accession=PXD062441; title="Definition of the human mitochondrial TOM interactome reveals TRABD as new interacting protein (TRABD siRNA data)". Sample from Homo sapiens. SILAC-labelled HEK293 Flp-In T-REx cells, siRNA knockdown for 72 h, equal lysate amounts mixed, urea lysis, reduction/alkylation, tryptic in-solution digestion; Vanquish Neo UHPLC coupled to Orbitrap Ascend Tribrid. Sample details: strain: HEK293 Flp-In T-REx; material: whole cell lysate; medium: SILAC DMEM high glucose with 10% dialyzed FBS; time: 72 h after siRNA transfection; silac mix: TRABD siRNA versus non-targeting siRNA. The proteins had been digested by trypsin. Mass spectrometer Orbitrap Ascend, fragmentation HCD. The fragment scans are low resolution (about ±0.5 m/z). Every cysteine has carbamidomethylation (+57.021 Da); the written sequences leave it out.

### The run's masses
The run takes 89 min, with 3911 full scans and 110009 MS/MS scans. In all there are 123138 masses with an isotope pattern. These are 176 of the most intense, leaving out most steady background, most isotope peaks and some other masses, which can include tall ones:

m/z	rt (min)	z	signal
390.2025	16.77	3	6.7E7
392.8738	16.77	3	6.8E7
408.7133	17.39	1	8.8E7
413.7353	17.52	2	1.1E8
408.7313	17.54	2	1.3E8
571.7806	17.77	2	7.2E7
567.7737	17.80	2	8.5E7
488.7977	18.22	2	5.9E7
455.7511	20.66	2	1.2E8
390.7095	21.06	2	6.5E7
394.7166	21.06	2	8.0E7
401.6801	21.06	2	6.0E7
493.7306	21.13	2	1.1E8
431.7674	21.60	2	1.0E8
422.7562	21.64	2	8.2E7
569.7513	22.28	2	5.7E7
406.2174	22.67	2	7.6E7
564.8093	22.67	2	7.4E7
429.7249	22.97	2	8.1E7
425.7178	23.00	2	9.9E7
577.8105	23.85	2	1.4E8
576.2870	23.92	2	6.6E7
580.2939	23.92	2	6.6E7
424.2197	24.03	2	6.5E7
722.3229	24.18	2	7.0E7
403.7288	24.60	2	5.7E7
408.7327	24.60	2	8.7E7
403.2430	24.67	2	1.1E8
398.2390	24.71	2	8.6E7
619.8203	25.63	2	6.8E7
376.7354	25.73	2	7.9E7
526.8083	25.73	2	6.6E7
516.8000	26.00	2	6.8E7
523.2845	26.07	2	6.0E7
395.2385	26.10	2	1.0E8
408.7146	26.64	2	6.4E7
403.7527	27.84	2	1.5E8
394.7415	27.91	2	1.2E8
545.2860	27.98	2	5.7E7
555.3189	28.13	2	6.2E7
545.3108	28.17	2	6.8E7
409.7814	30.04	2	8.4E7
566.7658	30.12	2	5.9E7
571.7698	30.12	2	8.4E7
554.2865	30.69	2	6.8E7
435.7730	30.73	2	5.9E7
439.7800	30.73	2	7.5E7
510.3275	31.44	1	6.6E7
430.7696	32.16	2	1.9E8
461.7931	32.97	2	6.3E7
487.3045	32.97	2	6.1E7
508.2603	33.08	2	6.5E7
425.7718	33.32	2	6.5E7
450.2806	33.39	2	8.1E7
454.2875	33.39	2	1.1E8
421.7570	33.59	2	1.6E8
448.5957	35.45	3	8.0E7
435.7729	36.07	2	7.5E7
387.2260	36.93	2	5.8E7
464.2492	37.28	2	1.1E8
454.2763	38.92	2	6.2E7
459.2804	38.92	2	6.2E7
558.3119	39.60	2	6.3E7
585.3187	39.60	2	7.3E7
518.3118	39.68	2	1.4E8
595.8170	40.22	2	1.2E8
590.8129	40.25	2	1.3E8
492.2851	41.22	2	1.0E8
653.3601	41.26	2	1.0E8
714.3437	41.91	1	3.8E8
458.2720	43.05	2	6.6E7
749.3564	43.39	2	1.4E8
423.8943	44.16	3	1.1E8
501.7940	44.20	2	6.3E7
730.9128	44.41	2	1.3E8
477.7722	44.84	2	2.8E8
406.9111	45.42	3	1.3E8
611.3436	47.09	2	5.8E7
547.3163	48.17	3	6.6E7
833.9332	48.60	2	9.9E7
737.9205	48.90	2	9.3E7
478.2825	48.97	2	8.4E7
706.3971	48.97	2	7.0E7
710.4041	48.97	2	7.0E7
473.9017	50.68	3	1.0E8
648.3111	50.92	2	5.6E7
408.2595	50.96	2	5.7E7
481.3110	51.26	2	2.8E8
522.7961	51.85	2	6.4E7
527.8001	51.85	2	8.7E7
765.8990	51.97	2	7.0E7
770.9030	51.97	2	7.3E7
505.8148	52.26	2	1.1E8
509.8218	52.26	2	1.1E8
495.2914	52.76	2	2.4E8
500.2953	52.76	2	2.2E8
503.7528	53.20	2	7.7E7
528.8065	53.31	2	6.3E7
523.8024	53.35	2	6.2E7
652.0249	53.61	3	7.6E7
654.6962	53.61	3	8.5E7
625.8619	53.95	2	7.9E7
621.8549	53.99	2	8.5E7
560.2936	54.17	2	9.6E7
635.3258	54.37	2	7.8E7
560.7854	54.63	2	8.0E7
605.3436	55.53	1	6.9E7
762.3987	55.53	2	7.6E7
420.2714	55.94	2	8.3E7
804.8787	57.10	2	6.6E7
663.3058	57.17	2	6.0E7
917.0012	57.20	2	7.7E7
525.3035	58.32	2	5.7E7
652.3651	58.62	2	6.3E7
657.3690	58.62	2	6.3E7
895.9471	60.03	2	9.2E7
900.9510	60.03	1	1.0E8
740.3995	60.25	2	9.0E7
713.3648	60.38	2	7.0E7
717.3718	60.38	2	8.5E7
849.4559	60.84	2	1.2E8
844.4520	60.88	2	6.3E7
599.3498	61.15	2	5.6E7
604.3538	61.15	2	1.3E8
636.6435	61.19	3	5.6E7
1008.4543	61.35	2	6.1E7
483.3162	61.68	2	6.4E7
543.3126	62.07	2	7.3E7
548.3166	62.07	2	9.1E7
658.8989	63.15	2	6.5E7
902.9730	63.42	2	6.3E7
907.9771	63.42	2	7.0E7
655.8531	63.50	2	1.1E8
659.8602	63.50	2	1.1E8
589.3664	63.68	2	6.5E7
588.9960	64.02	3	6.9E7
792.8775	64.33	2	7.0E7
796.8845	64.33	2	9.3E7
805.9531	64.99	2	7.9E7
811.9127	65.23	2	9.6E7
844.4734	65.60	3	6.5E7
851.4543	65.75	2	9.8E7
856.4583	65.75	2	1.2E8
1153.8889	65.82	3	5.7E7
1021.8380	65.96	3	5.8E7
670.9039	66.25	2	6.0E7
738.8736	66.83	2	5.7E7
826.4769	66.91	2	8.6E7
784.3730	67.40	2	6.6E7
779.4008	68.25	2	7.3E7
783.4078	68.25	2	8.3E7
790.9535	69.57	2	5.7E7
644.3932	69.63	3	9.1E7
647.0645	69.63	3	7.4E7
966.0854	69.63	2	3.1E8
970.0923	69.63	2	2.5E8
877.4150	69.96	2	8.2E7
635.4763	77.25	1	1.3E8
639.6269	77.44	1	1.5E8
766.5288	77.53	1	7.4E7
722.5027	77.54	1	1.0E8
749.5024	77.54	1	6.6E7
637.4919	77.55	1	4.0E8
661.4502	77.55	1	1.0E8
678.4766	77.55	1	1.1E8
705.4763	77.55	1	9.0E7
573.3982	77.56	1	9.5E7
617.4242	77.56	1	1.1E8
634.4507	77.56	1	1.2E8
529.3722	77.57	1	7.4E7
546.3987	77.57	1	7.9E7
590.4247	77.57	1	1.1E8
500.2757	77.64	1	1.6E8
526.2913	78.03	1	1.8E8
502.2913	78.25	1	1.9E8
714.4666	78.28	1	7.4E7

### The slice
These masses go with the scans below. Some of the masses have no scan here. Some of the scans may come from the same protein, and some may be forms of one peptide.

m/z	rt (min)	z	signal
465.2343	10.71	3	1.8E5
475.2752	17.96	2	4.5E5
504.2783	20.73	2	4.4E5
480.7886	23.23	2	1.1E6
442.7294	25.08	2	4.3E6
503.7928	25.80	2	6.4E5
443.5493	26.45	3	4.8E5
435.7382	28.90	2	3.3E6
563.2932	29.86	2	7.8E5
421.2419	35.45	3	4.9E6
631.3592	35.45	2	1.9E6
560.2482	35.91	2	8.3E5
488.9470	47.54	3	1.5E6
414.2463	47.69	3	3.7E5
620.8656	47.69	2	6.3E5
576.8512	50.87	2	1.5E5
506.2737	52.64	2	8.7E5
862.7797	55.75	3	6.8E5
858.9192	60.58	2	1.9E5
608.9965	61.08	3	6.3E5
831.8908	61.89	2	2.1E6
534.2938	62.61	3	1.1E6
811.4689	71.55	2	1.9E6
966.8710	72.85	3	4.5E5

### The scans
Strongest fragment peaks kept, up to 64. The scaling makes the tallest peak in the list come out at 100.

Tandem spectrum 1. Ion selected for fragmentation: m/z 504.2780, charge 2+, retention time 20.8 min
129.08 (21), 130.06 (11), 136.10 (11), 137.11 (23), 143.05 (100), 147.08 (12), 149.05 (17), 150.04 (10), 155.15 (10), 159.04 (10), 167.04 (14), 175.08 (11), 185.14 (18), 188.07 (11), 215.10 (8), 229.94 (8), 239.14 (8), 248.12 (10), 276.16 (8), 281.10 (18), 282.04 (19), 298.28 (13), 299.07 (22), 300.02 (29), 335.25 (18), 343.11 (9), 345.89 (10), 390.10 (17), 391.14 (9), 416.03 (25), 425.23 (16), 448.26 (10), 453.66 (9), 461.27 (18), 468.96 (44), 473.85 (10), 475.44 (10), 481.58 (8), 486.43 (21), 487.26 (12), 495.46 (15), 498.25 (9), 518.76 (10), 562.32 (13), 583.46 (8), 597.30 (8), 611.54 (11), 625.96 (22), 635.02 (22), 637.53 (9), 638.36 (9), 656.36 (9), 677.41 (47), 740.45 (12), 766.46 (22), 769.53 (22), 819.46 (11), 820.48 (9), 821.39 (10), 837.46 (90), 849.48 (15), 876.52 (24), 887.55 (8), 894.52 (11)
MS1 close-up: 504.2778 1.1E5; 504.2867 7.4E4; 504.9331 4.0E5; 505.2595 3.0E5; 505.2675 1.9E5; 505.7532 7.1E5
Leading candidate: LGAELQPGGR(+10.01)
Posterior probability: 75%
Could also be: nothing close
Interpreted peaks: 143.05 [a_2], 185.14 [y_1], 299.07 [y_3], 495.46 [precursor-H2O(2+)], 766.46 [y_7 or b_8], 819.46 [y_8-H2O], 837.46 [y_8], 894.52 [y_9]

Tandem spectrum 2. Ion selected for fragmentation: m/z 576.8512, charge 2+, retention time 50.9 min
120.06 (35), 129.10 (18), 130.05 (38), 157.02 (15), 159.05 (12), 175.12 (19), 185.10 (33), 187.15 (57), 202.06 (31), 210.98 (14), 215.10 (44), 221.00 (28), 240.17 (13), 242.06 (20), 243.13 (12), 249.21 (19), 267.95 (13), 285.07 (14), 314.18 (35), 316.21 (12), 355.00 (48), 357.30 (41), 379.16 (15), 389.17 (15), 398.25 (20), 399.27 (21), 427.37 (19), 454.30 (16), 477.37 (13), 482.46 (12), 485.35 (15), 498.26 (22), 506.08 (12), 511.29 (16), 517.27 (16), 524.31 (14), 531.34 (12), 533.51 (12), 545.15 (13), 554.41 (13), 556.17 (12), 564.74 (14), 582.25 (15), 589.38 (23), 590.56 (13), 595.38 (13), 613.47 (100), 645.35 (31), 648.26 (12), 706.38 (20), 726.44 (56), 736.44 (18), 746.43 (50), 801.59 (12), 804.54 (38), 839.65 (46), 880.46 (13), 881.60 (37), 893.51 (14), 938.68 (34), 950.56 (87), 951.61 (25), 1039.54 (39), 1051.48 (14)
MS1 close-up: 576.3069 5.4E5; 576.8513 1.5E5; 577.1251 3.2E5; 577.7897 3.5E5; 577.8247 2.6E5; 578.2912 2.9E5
Leading candidate: TLVLIGASGVGR(+10.01)
Posterior probability: 99%
Could also be: nothing close
Interpreted peaks: 185.10 [y_1], 187.15 [a_2], 215.10 [b_2], 242.06 [y_2], 314.18 [b_3], 398.25 [y_4], 399.27 [a_4], 427.37 [b_4], 485.35 [y_5], 556.17 [y_6], 595.38 [y_7-H2O], 613.47 [y_7], 726.44 [y_8], 839.65 [y_9], 893.51 [b_10-H2O], 938.68 [y_10], 950.56 [b_11-H2O], 951.61 [b_11-H2O iso1], 1051.48 [y_11]

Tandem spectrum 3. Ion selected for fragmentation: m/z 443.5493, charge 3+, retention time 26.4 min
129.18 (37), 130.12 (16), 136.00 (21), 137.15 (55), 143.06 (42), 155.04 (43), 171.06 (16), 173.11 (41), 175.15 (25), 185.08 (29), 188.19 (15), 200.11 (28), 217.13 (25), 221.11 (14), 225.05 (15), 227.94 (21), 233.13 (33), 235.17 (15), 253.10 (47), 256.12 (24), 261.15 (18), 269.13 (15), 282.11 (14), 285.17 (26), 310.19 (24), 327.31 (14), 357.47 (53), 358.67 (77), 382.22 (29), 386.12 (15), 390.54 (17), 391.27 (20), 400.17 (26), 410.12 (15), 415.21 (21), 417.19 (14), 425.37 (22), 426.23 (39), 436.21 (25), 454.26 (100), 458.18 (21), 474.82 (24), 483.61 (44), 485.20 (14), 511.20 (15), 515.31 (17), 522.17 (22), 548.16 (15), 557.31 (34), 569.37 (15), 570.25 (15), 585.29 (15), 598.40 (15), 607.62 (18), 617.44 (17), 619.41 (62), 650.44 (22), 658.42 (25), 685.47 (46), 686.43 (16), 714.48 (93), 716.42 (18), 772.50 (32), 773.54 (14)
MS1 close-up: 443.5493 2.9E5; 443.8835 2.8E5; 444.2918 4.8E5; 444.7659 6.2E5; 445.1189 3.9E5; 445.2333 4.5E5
Leading candidate: NTFDHPYPTTK(+8.01)
Posterior probability: 99%
Could also be: nothing close
Interpreted peaks: 136.00 [immonium Y], 137.15 [y_1-H2O], 155.04 [y_1], 188.19 [a_2], 256.12 [y_2], 426.23 [y_7(2+)], 454.26 [y_4], 483.61 [y_8(2+)], 557.31 [y_9(2+)], 617.44 [y_5], 714.48 [y_6]

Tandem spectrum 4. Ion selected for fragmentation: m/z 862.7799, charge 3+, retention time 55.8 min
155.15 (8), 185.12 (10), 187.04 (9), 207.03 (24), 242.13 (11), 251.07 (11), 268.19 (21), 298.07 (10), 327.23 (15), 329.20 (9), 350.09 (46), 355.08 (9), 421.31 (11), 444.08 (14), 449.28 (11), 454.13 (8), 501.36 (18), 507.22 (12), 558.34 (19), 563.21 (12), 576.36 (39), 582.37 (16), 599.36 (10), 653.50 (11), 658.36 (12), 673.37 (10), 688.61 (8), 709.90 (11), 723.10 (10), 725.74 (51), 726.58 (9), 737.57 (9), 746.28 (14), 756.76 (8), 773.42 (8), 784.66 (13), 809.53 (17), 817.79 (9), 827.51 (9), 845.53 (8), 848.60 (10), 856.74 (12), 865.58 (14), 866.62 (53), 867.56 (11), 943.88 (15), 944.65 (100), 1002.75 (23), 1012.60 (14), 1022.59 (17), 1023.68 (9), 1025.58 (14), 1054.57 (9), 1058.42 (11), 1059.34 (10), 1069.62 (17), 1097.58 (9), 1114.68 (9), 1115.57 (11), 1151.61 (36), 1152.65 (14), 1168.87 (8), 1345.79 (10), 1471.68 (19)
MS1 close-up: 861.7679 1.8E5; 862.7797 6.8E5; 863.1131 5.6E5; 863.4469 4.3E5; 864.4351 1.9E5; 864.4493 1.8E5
Leading candidate: SFDVNK(+8.01)PGCEVDDLK(+8.01)GGVAGGSILK(+8.01)
Posterior probability: 99%
Could also be: nothing close
Interpreted peaks: 155.15 [y_1], 207.03 [a_2], 268.19 [y_2], 327.23 [y_7(2+)], 350.09 [b_3], 449.28 [b_4], 507.22 [b_9(2+) or y_5-H2O], 558.34 [y_12(2+)], 563.21 [b_5], 582.37 [y_6], 653.50 [y_7], 673.37 [y_14(2+)], 723.10 [y_15(2+)], 809.53 [y_9], 848.60 [y_10-H2O], 866.62 [y_10], 944.65 [y_19(2+)], 1002.75 [y_11], 1012.60 [y_20(2+)], 1022.59 [b_20-H2O(2+)], 1069.62 [y_21(2+)], 1115.57 [y_12], 1345.79 [y_14], 1471.68 [b_13]

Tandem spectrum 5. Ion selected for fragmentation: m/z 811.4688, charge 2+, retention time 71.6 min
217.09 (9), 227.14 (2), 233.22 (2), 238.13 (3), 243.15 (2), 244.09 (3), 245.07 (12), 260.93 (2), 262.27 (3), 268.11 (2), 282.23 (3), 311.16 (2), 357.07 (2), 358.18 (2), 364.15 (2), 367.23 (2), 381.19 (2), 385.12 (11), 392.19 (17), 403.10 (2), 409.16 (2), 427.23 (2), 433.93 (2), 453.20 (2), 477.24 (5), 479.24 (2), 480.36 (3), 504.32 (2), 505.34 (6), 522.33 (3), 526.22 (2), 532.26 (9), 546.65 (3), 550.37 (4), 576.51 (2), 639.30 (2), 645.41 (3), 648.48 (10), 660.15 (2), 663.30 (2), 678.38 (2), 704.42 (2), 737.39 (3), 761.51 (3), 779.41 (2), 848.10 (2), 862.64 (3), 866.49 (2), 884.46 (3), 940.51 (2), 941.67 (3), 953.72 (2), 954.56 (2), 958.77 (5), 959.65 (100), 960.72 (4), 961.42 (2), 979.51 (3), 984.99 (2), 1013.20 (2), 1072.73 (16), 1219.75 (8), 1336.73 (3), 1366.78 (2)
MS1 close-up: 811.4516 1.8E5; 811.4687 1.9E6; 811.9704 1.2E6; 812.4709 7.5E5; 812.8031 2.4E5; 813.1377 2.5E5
Leading candidate: SAPFFIPTIPGLVPR(+10.01)
Posterior probability: 99%
Could also be: nothing close
Interpreted peaks: 238.13 [b_3-H2O], 282.23 [y_2], 385.12 [b_4-H2O], 480.36 [y_9(2+)], 522.33 [a_5], 532.26 [b_5-H2O], 550.37 [b_5], 645.41 [b_6-H2O], 648.48 [y_6], 663.30 [b_6], 761.51 [y_7], 862.64 [y_8], 941.67 [y_9-H2O], 959.65 [y_9], 960.72 [y_9 iso1], 1072.73 [y_10], 1219.75 [y_11], 1366.78 [y_12]

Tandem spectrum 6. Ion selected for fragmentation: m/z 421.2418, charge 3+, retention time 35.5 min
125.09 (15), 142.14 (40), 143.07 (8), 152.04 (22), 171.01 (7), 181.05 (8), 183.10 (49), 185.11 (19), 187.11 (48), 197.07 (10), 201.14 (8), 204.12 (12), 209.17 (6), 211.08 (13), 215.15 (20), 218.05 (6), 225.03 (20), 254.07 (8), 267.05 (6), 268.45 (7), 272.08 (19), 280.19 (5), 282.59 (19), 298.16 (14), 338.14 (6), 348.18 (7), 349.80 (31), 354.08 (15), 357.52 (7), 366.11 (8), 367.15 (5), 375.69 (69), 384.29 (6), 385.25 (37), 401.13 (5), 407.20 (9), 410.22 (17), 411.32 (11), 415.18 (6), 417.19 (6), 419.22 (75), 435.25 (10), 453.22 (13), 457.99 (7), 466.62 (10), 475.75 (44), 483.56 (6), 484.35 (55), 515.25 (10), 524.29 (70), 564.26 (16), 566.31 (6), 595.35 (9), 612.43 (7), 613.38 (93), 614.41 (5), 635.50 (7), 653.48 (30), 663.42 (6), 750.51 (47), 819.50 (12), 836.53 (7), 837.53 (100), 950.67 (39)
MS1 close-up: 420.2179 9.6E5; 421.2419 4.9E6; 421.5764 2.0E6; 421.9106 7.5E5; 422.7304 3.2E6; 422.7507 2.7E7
Leading candidate: LTPLSHEVISR(+10.01)
Posterior probability: 99%
Could also be: nothing close
Interpreted peaks: 185.11 [y_1], 187.11 [a_2], 197.07 [b_2-H2O], 215.15 [b_2], 272.08 [y_2], 298.16 [y_5-H2O(2+)], 375.69 [y_6(2+)], 385.25 [y_3], 407.20 [b_4-H2O], 410.22 [y_7-H2O(2+)], 419.22 [y_7(2+)], 475.75 [y_8(2+)], 484.35 [y_4], 524.29 [y_9(2+)], 595.35 [y_5-H2O], 613.38 [y_5], 614.41 [y_5 iso1], 750.51 [y_6], 819.50 [y_7-H2O], 837.53 [y_7], 950.67 [y_8]

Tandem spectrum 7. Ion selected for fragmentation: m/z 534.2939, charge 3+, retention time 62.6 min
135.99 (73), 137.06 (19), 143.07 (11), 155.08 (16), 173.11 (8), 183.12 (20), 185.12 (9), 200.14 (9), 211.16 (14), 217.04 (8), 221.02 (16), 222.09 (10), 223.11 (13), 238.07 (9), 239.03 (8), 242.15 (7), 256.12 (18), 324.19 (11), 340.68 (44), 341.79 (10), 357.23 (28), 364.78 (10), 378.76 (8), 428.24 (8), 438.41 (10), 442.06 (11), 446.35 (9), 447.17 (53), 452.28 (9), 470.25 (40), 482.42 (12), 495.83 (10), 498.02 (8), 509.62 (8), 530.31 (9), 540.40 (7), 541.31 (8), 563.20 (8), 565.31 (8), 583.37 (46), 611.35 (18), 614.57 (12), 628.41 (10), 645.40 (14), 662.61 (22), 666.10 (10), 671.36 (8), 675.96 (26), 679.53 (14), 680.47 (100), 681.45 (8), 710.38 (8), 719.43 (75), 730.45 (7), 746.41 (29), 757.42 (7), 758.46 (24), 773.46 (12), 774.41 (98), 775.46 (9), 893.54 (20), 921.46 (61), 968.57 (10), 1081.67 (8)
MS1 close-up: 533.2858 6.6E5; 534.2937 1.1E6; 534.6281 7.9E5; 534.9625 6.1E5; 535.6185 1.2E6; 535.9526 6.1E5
Leading candidate: YSLR(+10.01)DEFPLLTTK(+8.01)
Posterior probability: 99%
Could also be: nothing close
Interpreted peaks: 135.99 [immonium Y], 155.08 [y_1], 223.11 [a_2], 256.12 [y_2], 340.68 [y_6(2+)], 357.23 [y_3], 378.76 [b_6-H2O(2+)], 452.28 [y_4-H2O or b_7-H2O(2+)], 470.25 [y_4], 509.62 [b_8(2+)], 530.31 [b_4], 583.37 [y_5], 645.40 [b_5], 675.96 [y_11(2+)], 680.47 [y_6], 681.45 [y_6 iso1], 719.43 [y_12(2+)], 757.42 [b_6-NH3], 774.41 [b_6], 775.46 [b_6 iso1], 921.46 [b_7]

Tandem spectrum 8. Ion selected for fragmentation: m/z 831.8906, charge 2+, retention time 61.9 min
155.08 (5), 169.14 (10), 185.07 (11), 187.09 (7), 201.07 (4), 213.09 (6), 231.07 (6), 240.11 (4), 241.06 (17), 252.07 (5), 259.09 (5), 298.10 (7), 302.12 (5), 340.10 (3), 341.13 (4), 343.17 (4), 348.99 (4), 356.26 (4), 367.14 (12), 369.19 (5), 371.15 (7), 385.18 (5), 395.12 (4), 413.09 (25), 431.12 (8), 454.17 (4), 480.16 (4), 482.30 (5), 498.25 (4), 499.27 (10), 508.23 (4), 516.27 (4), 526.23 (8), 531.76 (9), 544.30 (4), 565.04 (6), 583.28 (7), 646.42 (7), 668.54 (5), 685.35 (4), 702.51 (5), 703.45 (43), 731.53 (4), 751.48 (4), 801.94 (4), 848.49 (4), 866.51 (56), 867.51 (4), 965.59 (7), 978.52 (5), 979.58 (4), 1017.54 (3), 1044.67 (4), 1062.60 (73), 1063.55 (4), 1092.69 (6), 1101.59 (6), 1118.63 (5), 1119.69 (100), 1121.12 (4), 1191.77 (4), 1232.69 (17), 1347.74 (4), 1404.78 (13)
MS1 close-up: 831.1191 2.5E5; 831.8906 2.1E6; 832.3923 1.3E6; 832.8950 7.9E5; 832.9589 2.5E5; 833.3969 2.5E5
Leading candidate: EEGDLGPVYGFQWR(+10.01)
Posterior probability: 99%
Could also be: nothing close
Interpreted peaks: 185.07 [y_1], 231.07 [a_2], 241.06 [b_2-H2O], 259.09 [b_2], 298.10 [b_3-H2O], 371.15 [y_2], 413.09 [b_4-H2O], 431.12 [b_4], 482.30 [y_3-NH3], 499.27 [y_3], 516.27 [a_5], 526.23 [b_5-H2O], 531.76 [y_8(2+)], 544.30 [b_5], 583.28 [b_6-H2O], 646.42 [y_4], 685.35 [y_5-H2O], 703.45 [y_5], 848.49 [y_6-H2O], 866.51 [y_6], 867.51 [y_6 iso1], 965.59 [y_7], 1017.54 [b_10], 1062.60 [y_8], 1063.55 [y_8 iso1], 1101.59 [y_9-H2O], 1119.69 [y_9], 1232.69 [y_10], 1347.74 [y_11], 1404.78 [y_12]

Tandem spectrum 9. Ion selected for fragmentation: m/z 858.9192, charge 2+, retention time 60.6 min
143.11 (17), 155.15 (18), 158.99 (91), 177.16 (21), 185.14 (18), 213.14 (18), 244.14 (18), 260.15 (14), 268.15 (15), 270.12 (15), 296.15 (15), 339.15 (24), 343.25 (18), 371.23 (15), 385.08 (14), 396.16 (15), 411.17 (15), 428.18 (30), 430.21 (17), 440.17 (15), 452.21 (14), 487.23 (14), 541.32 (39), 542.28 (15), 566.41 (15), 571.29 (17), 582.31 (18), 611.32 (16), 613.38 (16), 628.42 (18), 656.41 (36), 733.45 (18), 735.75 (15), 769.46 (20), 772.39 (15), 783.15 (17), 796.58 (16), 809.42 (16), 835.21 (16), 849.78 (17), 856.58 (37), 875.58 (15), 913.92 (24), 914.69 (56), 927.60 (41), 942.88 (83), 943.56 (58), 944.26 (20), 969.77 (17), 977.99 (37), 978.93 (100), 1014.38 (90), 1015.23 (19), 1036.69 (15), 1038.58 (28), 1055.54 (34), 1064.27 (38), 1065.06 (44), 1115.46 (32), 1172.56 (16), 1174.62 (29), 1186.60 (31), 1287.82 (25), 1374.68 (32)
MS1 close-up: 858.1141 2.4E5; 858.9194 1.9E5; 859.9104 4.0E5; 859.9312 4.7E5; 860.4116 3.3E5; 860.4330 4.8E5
Leading candidate: VGWSTMQASLDLGTDK(+8.01)
Posterior probability: 99%
Could also be: nothing close
Interpreted peaks: 155.15 [y_1], 158.99 [immonium W], 270.12 [y_2], 343.25 [b_3], 371.23 [y_3], 411.17 [y_4-NH3], 428.18 [y_4], 430.21 [b_4], 541.32 [y_5], 542.28 [y_5 iso1], 656.41 [y_6], 769.46 [y_7], 772.39 [b_7-H2O], 809.42 [y_15(2+)], 849.78 [precursor-H2O(2+)], 856.58 [y_8], 927.60 [y_9], 1038.58 [y_10-NH3], 1055.54 [y_10], 1186.60 [y_11], 1374.68 [y_13]

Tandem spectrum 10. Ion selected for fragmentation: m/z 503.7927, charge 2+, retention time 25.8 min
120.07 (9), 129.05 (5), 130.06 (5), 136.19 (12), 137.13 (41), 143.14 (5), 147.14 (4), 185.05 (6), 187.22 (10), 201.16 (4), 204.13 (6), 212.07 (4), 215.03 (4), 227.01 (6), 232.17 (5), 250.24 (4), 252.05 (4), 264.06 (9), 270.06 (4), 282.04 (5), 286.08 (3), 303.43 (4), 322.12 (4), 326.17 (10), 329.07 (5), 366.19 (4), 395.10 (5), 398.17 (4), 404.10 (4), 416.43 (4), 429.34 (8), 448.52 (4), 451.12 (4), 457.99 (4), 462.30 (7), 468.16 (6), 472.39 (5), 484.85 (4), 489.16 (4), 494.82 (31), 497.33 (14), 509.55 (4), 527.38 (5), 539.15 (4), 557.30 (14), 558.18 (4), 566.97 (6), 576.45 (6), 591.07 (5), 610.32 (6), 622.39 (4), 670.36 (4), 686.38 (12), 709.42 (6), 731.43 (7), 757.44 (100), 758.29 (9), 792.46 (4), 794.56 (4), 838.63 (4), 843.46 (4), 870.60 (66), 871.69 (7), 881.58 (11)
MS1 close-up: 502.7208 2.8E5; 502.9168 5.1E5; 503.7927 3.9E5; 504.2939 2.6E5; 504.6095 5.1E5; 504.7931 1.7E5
Leading candidate: K(+8.01)LAEQFPR(+10.01)
Posterior probability: 99%
Could also be: nothing close
Interpreted peaks: 120.07 [immonium F], 232.17 [b_2-H2O], 250.24 [b_2], 264.06 [y_2-H2O], 429.34 [y_3], 494.82 [precursor-H2O(2+)], 557.30 [y_4], 558.18 [y_4 iso1], 686.38 [y_5], 757.44 [y_6], 758.29 [y_6 iso1], 870.60 [y_7], 871.69 [y_7 iso1]

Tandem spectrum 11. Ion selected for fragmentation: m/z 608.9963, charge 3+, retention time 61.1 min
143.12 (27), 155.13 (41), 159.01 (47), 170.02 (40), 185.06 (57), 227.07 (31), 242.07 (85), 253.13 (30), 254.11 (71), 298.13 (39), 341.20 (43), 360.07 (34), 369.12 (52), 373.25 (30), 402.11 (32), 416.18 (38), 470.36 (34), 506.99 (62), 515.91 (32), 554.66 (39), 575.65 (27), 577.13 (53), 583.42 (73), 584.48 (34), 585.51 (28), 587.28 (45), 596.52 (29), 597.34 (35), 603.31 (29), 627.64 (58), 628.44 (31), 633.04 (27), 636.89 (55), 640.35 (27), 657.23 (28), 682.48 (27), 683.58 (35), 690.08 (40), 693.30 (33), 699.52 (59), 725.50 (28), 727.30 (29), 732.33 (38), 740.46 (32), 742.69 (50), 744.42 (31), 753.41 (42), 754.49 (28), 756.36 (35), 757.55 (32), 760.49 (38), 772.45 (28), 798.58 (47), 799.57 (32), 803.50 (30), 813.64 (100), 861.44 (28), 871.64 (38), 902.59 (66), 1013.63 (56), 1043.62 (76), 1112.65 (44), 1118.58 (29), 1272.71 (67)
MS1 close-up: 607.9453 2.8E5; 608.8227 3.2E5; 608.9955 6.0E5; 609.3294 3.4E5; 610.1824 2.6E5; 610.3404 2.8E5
Leading candidate: LQVIVCSATLHSFDVK(+8.01)
Posterior probability: 99%
Could also be: nothing close
Interpreted peaks: 155.13 [y_1], 242.07 [b_2], 254.11 [y_2], 341.20 [b_3], 369.12 [y_3], 603.31 [y_5], 636.89 [y_11(2+)], 740.46 [y_6], 742.69 [y_13(2+)], 772.45 [a_7], 871.64 [b_8], 1112.65 [y_10], 1272.71 [y_11]

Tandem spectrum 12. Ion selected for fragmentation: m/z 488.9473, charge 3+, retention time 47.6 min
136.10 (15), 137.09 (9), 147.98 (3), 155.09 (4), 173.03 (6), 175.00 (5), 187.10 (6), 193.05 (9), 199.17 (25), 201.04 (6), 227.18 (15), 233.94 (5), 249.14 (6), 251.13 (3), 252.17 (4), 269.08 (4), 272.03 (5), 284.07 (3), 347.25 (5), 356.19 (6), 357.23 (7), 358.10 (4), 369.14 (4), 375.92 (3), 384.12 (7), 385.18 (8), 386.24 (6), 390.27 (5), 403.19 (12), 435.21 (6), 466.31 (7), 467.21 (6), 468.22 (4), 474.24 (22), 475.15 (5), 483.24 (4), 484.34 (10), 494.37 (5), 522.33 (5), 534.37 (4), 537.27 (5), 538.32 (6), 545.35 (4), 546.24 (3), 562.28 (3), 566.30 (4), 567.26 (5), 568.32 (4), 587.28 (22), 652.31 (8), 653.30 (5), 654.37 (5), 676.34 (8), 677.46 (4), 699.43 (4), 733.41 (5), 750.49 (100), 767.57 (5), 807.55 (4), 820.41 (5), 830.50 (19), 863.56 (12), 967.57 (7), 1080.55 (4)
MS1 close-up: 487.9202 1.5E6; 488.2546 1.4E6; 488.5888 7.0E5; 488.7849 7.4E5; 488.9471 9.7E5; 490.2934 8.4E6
Leading candidate: ISAILHPSTYLNK(+8.01)
Posterior probability: 99%
Could also be: nothing close
Interpreted peaks: 136.10 [immonium Y], 155.09 [y_1], 173.03 [a_2], 193.05 [b_4(2+)], 201.04 [b_2], 251.13 [y_2-H2O], 252.17 [y_2-NH3], 269.08 [y_2], 272.03 [b_3], 385.18 [b_4], 484.34 [y_8(2+)], 545.35 [y_4], 676.34 [y_12(2+)], 733.41 [y_6], 830.50 [y_7], 967.57 [y_8], 1080.55 [y_9]

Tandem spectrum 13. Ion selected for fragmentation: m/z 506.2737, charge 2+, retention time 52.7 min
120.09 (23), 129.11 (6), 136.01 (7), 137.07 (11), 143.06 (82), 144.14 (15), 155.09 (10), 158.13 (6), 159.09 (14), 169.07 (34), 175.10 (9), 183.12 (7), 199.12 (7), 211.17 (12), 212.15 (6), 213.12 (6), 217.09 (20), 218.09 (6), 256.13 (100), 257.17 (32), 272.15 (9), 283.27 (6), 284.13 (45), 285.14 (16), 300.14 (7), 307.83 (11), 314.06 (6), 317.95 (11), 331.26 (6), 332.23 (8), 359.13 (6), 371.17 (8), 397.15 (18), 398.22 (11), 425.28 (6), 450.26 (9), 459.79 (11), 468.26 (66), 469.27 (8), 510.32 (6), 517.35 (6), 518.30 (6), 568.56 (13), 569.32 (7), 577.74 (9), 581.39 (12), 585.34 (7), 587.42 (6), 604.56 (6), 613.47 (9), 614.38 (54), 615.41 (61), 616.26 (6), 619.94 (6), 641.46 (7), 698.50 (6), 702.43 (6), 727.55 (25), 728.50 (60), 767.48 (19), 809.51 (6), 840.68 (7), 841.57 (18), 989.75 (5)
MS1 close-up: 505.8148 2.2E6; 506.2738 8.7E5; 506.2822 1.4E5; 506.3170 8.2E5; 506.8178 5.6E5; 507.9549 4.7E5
Leading candidate: LMWIPDTK(+8.01)
Posterior probability: 99%
Could also be: nothing close
Interpreted peaks: 137.07 [y_1-H2O], 155.09 [y_1], 159.09 [immonium W], 217.09 [a_2], 256.13 [y_2], 371.17 [y_3], 468.26 [y_4], 469.27 [y_4 iso1], 581.39 [y_5], 641.46 [b_5], 767.48 [y_6]

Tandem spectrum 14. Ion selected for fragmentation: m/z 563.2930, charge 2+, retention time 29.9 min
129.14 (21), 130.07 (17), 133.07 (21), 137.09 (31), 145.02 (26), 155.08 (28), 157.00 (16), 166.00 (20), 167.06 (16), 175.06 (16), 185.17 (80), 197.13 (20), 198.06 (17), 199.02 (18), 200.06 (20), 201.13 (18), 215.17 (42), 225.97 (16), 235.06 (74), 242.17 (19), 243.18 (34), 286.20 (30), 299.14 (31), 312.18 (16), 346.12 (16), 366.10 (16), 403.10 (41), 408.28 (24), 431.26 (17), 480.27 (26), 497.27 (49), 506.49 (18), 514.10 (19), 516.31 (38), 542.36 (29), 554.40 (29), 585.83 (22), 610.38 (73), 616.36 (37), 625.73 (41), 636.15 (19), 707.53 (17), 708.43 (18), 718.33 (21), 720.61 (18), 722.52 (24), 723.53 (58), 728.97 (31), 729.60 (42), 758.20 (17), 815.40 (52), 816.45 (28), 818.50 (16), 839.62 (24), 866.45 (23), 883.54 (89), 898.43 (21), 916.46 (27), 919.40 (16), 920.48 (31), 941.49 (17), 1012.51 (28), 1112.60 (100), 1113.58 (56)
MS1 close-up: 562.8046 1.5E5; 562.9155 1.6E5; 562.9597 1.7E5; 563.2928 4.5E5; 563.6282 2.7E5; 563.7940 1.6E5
Leading candidate: LECLLNNNK(+8.01)
Posterior probability: 99%
Could also be: nothing close
Interpreted peaks: 137.09 [y_1-H2O], 155.08 [y_1], 215.17 [a_2], 243.18 [b_2], 403.10 [b_3], 480.27 [y_4-NH3], 497.27 [y_4], 516.31 [b_4], 554.40 [precursor-H2O(2+)], 610.38 [y_5], 723.53 [y_6], 866.45 [y_7-NH3], 883.54 [y_7], 1012.51 [y_8]

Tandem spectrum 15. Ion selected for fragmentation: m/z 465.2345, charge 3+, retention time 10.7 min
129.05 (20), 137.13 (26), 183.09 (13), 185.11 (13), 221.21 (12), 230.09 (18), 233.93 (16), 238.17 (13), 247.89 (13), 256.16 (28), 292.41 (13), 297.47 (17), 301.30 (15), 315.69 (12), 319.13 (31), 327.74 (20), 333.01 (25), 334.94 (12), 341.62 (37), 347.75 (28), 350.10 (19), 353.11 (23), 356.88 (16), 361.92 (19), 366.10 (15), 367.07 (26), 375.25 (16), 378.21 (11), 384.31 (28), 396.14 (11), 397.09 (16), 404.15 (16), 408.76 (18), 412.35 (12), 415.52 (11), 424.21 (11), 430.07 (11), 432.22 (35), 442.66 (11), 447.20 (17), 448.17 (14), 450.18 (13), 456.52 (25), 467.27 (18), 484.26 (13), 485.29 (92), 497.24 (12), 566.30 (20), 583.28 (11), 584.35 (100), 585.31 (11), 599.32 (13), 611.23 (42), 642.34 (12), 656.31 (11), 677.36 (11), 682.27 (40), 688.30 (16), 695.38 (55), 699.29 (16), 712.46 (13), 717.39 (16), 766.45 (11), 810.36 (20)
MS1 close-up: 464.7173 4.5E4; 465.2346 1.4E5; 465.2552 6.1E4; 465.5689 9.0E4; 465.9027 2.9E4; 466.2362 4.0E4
Leading candidate: SQHSGNAQVTQTK(+8.01)
Posterior probability: 99%
Could also be: nothing close
Interpreted peaks: 137.13 [y_1-H2O], 238.17 [y_2-H2O], 256.16 [y_2], 341.62 [b_7(2+)], 353.11 [b_3], 356.88 [y_6(2+)], 384.31 [y_3], 467.27 [y_4-H2O], 485.29 [y_4], 497.24 [b_5], 566.30 [y_5-H2O], 584.35 [y_5], 585.31 [y_5 iso1], 611.23 [b_6], 682.27 [b_7], 695.38 [y_6-NH3], 712.46 [y_6], 810.36 [b_8]

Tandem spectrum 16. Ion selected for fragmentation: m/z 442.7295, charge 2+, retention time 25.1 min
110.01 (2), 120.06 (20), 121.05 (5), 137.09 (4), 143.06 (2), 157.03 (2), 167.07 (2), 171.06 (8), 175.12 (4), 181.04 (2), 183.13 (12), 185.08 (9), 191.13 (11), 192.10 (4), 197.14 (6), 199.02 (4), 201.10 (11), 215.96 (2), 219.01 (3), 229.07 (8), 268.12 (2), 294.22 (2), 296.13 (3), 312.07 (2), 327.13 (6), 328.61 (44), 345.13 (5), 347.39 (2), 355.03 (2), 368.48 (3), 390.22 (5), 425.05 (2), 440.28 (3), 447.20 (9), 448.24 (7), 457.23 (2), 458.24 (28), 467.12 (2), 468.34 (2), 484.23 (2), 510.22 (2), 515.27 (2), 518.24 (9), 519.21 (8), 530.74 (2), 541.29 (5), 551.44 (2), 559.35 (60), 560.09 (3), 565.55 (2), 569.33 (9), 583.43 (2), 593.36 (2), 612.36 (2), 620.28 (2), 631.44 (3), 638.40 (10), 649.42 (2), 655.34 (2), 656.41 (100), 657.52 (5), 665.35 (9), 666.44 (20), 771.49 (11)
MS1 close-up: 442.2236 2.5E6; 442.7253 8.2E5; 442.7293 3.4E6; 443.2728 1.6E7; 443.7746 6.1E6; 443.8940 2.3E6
Leading candidate: IDPTLCR(+10.01)
Posterior probability: 99%
Could also be: nothing close
Interpreted peaks: 185.08 [y_1], 201.10 [a_2], 229.07 [b_2], 327.13 [y_2-H2O], 328.61 [y_5(2+)], 345.13 [y_2], 440.28 [y_3-H2O], 458.24 [y_3], 541.29 [y_4-H2O], 559.35 [y_4], 638.40 [y_5-H2O], 656.41 [y_5], 657.52 [y_5 iso1], 771.49 [y_6]

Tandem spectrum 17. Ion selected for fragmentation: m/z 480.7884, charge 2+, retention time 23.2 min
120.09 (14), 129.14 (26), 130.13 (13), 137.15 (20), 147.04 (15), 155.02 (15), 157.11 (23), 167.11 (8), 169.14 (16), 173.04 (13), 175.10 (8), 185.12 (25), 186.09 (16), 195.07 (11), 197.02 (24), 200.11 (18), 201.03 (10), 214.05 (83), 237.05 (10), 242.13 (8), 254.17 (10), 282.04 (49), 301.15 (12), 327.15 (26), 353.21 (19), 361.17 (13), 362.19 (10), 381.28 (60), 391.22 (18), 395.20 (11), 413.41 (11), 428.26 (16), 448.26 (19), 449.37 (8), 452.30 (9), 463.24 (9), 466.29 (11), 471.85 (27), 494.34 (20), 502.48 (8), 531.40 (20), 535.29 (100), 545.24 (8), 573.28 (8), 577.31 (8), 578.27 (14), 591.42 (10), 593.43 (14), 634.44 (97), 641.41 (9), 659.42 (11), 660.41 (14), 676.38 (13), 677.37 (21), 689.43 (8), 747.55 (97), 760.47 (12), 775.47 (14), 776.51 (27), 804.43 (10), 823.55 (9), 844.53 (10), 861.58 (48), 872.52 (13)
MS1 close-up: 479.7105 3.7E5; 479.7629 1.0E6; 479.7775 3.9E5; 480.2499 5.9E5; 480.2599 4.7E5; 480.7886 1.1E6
Leading candidate: VNLVSGHVK(+8.01)
Posterior probability: 99%
Could also be: nothing close
Interpreted peaks: 137.15 [y_1-H2O], 155.02 [y_1], 197.02 [b_2-NH3], 214.05 [b_2], 254.17 [y_2], 327.15 [b_3], 391.22 [y_3], 448.26 [y_4], 471.85 [precursor-H2O(2+)], 535.29 [y_5], 634.44 [y_6], 689.43 [b_7-H2O], 747.55 [y_7], 861.58 [y_8]

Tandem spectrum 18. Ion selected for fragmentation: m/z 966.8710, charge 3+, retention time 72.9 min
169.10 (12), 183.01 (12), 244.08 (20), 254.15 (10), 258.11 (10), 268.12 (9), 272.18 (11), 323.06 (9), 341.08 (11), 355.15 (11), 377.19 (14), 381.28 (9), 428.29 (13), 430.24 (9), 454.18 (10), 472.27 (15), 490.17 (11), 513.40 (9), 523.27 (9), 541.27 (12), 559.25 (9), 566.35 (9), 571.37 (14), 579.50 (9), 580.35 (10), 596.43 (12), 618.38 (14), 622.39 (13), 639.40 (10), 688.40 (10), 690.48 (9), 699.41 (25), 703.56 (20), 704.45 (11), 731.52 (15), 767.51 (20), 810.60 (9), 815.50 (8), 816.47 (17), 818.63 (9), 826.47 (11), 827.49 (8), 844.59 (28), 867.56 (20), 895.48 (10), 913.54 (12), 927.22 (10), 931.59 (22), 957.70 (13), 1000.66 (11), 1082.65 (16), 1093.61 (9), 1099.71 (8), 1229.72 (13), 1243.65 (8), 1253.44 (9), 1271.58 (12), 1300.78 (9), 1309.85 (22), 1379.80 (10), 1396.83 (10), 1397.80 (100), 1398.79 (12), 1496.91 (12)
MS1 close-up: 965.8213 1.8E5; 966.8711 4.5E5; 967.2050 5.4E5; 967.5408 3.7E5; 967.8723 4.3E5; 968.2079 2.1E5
Leading candidate: TFQLQLLSPSSSIVPAFNTGTITQVIK(+8.01)
Posterior probability: 99%
Could also be: nothing close
Interpreted peaks: 268.12 [y_2], 377.19 [b_3], 472.27 [b_4-H2O], 490.17 [b_4], 596.43 [y_5], 618.38 [b_5], 690.48 [y_13-H2O(2+)], 699.41 [y_13(2+)], 731.52 [b_6], 810.60 [y_7], 826.47 [b_16-H2O(2+) or b_7-H2O], 844.59 [b_7], 867.56 [y_8], 913.54 [b_8-H2O], 927.22 [y_18-H2O(2+)], 931.59 [b_8], 1000.66 [a_9], 1082.65 [y_10], 1229.72 [y_11], 1300.78 [y_12], 1379.80 [y_13-H2O], 1397.80 [y_13], 1398.79 [y_13 iso1], 1496.91 [y_14]

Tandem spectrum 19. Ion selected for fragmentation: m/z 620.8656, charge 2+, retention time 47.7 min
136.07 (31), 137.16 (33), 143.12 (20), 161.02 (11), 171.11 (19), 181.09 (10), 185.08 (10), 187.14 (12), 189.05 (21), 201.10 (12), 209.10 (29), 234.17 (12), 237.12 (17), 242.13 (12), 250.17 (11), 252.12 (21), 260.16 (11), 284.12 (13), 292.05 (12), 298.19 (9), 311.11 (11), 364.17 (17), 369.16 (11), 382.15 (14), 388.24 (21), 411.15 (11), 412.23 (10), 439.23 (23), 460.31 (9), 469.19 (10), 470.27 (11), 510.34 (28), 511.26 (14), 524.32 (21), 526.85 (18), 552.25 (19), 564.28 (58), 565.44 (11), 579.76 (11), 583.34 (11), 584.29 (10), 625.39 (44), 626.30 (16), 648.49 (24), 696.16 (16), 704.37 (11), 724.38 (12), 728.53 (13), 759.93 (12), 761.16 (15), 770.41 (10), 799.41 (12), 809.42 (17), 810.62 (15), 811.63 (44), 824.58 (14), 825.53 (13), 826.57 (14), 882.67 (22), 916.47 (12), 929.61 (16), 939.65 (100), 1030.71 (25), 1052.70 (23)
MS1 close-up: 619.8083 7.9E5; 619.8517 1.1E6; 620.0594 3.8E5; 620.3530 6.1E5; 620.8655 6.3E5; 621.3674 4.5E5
Leading candidate: STIGAYFLK(+8.01)PK(+8.01)
Posterior probability: 99%
Could also be: nothing close
Interpreted peaks: 136.07 [immonium Y], 137.16 [y_1-H2O], 161.02 [a_2], 171.11 [b_2-H2O], 189.05 [b_2], 234.17 [y_2-H2O], 252.12 [y_2], 284.12 [b_3-H2O], 388.24 [y_3], 526.85 [y_9(2+)], 648.49 [y_5], 811.63 [y_6], 882.67 [y_7], 939.65 [y_8], 1052.70 [y_9]

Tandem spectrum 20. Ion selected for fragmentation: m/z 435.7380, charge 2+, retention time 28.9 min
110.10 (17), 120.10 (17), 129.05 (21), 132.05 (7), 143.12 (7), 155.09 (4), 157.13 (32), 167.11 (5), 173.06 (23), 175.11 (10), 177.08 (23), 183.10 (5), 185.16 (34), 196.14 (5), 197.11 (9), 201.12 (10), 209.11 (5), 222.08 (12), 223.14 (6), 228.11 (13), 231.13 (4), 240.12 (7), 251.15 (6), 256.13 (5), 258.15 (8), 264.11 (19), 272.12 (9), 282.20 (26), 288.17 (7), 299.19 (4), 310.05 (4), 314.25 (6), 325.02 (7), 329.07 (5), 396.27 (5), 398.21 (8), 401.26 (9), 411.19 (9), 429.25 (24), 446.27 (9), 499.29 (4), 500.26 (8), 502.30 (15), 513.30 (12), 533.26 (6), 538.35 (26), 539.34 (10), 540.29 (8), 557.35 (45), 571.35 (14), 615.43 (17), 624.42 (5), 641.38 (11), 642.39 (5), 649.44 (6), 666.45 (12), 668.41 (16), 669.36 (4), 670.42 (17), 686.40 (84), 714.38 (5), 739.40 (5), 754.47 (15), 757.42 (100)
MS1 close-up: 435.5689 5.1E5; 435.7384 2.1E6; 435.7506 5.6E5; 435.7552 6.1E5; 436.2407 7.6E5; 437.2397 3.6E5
Against scan 10, the neutral mass is about 136.11 Da lighter. Recurring here: that scan's y_3, y_4, y_5 and y_6.
Leading candidate: LAEQFPR(+10.01)
Posterior probability: 99%
Could also be: nothing close
Interpreted peaks: 120.10 [immonium F], 157.13 [a_2], 185.16 [y_1 or b_2], 264.11 [y_2-H2O], 282.20 [y_2], 314.25 [b_3], 411.19 [y_3-H2O], 429.25 [y_3], 557.35 [y_4], 571.35 [b_5-H2O], 668.41 [b_6-H2O or y_5-H2O], 686.40 [y_5], 739.40 [y_6-H2O], 757.42 [y_6]

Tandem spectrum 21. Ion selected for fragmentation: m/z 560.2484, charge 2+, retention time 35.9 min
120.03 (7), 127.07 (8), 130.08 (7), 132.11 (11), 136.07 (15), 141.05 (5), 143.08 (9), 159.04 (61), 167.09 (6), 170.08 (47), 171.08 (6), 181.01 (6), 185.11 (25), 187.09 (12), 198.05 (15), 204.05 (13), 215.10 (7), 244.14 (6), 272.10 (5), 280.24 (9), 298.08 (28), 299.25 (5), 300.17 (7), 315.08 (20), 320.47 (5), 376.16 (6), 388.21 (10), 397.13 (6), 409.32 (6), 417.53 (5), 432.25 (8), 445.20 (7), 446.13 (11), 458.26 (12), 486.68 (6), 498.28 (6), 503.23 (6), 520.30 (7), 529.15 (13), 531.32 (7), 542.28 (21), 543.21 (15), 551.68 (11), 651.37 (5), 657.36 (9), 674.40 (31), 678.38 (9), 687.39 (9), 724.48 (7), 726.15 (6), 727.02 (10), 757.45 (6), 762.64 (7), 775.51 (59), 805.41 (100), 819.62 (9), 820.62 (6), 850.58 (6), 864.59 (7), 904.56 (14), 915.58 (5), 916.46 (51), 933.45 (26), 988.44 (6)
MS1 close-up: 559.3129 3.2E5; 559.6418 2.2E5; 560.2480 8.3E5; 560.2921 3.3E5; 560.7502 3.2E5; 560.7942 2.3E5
Leading candidate: WQMNPYDR(+10.01)
Posterior probability: 99%
Could also be: nothing close
Interpreted peaks: 136.07 [immonium Y], 167.09 [y_1-H2O], 185.11 [y_1], 298.08 [b_2-NH3], 300.17 [y_2], 315.08 [b_2], 445.20 [y_3-H2O], 446.13 [b_3], 458.26 [y_7-H2O(2+)], 542.28 [b_4-H2O or y_4-H2O], 657.36 [b_5], 674.40 [y_5], 805.41 [y_6], 916.46 [y_7-NH3], 933.45 [y_7]

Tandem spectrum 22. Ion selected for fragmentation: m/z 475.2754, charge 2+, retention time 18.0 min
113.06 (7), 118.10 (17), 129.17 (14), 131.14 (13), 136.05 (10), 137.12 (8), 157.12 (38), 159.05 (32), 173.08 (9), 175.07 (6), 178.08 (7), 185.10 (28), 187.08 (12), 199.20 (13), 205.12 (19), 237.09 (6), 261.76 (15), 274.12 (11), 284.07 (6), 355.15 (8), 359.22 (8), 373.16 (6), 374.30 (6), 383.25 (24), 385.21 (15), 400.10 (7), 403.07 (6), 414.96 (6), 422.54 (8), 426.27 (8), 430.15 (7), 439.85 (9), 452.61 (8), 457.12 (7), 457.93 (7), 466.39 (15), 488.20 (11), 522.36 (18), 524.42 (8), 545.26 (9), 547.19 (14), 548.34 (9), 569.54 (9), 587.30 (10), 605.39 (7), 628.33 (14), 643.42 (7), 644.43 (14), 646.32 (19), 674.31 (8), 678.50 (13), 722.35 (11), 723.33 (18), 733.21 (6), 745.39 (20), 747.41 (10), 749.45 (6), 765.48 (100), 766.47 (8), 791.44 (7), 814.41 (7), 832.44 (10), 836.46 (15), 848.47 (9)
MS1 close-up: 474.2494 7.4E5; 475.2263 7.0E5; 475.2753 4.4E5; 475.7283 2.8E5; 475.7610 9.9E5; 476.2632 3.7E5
Leading candidate: AISGVHTVR(+10.01)
Posterior probability: 99%
Could also be: nothing close
Interpreted peaks: 157.12 [a_2], 185.10 [y_1 or b_2], 261.76 [y_4(2+)], 284.07 [y_2], 383.25 [y_7(2+) or b_8(2+)], 385.21 [y_3], 439.85 [y_8(2+)], 466.39 [precursor-H2O(2+)], 522.36 [y_4], 678.50 [y_6], 747.41 [b_8-H2O or y_7-H2O], 765.48 [y_7], 766.47 [y_7 iso1]

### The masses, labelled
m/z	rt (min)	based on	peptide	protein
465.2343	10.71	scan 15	SQHSGNAQVTQTK(+8.01)	DDX1
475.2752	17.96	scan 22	AISGVHTVR(+10.01)	EIF2S3 (or a close relative)
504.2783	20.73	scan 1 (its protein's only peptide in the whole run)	LGAELQPGGR(+10.01) (uncertain)	CSF3R, if the peptide is right (rests on one peptide)
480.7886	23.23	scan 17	VNLVSGHVK(+8.01)	DCAF7
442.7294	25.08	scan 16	IDPTLCR(+10.01)	EIF2S3 (or a close relative)
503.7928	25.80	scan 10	K(+8.01)LAEQFPR(+10.01)	BTF3L4
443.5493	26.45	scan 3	NTFDHPYPTTK(+8.01)	DCAF7
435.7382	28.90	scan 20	LAEQFPR(+10.01)	BTF3L4
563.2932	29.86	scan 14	LECLLNNNK(+8.01)	DCAF7
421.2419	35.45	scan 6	LTPLSHEVISR(+10.01)	EIF2S3 (or a close relative)
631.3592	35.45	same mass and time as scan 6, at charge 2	LTPLSHEVISR(+10.01)	EIF2S3 (or a close relative)
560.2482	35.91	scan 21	WQMNPYDR(+10.01)	DDX1
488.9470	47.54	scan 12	ISAILHPSTYLNK(+8.01)	WDR36
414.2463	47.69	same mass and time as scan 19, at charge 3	STIGAYFLK(+8.01)PK(+8.01)	WDR36
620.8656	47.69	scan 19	STIGAYFLK(+8.01)PK(+8.01)	WDR36
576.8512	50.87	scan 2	TLVLIGASGVGR(+10.01)	MPP1
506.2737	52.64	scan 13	LMWIPDTK(+8.01)	DCAF7
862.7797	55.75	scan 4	SFDVNK(+8.01)PGCEVDDLK(+8.01)GGVAGGSILK(+8.01)	EIF2S3 (or a close relative)
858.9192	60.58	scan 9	VGWSTMQASLDLGTDK(+8.01)	DDX1
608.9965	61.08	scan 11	LQVIVCSATLHSFDVK(+8.01)	DDX1
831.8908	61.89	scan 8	EEGDLGPVYGFQWR(+10.01)	TYMS
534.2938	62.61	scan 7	YSLR(+10.01)DEFPLLTTK(+8.01)	TYMS
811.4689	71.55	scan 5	SAPFFIPTIPGLVPR(+10.01)	WDR36
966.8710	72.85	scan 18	TFQLQLLSPSSSIVPAFNTGTITQVIK(+8.01)	AP1G1

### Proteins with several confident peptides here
- Scans 3, 13, 14 and 17: 4 peptides of DDB1- and CUL4-associated factor 7 (DCAF7, P61962). These scans cover residues 63-81, 107-115 and 159-167 of its 342 residues.
- Scans 4, 6, 16 and 22: 4 peptides of Eukaryotic translation initiation factor 2 subunit 3 (EIF2S3, P41091). These scans cover residues 28-38, 60-68, 261-285 and 343-349 of its 472 residues. Each could also come from a close relative.
- Scans 5, 12 and 19: 3 peptides of WD repeat-containing protein 36 (WDR36, Q8NI36). These scans cover residues 151-163, 422-432 and 730-744 of its 895 residues.
- Scans 7 and 8: 2 peptides of Thymidylate synthase (TYMS, P04818). These scans cover residues 65-77 and 127-140 of its 313 residues.
- Scans 9, 11, 15 and 21: 4 peptides of ATP-dependent RNA helicase DDX1 (DDX1, Q92499). These scans cover residues 91-98, 147-162, 269-281 and 401-416 of its 740 residues.
- Scans 10 and 20: 2 peptides of Transcription factor BTF3 homolog 4 (BTF3L4, Q96K17). These scans cover residues 115-122 of its 158 residues.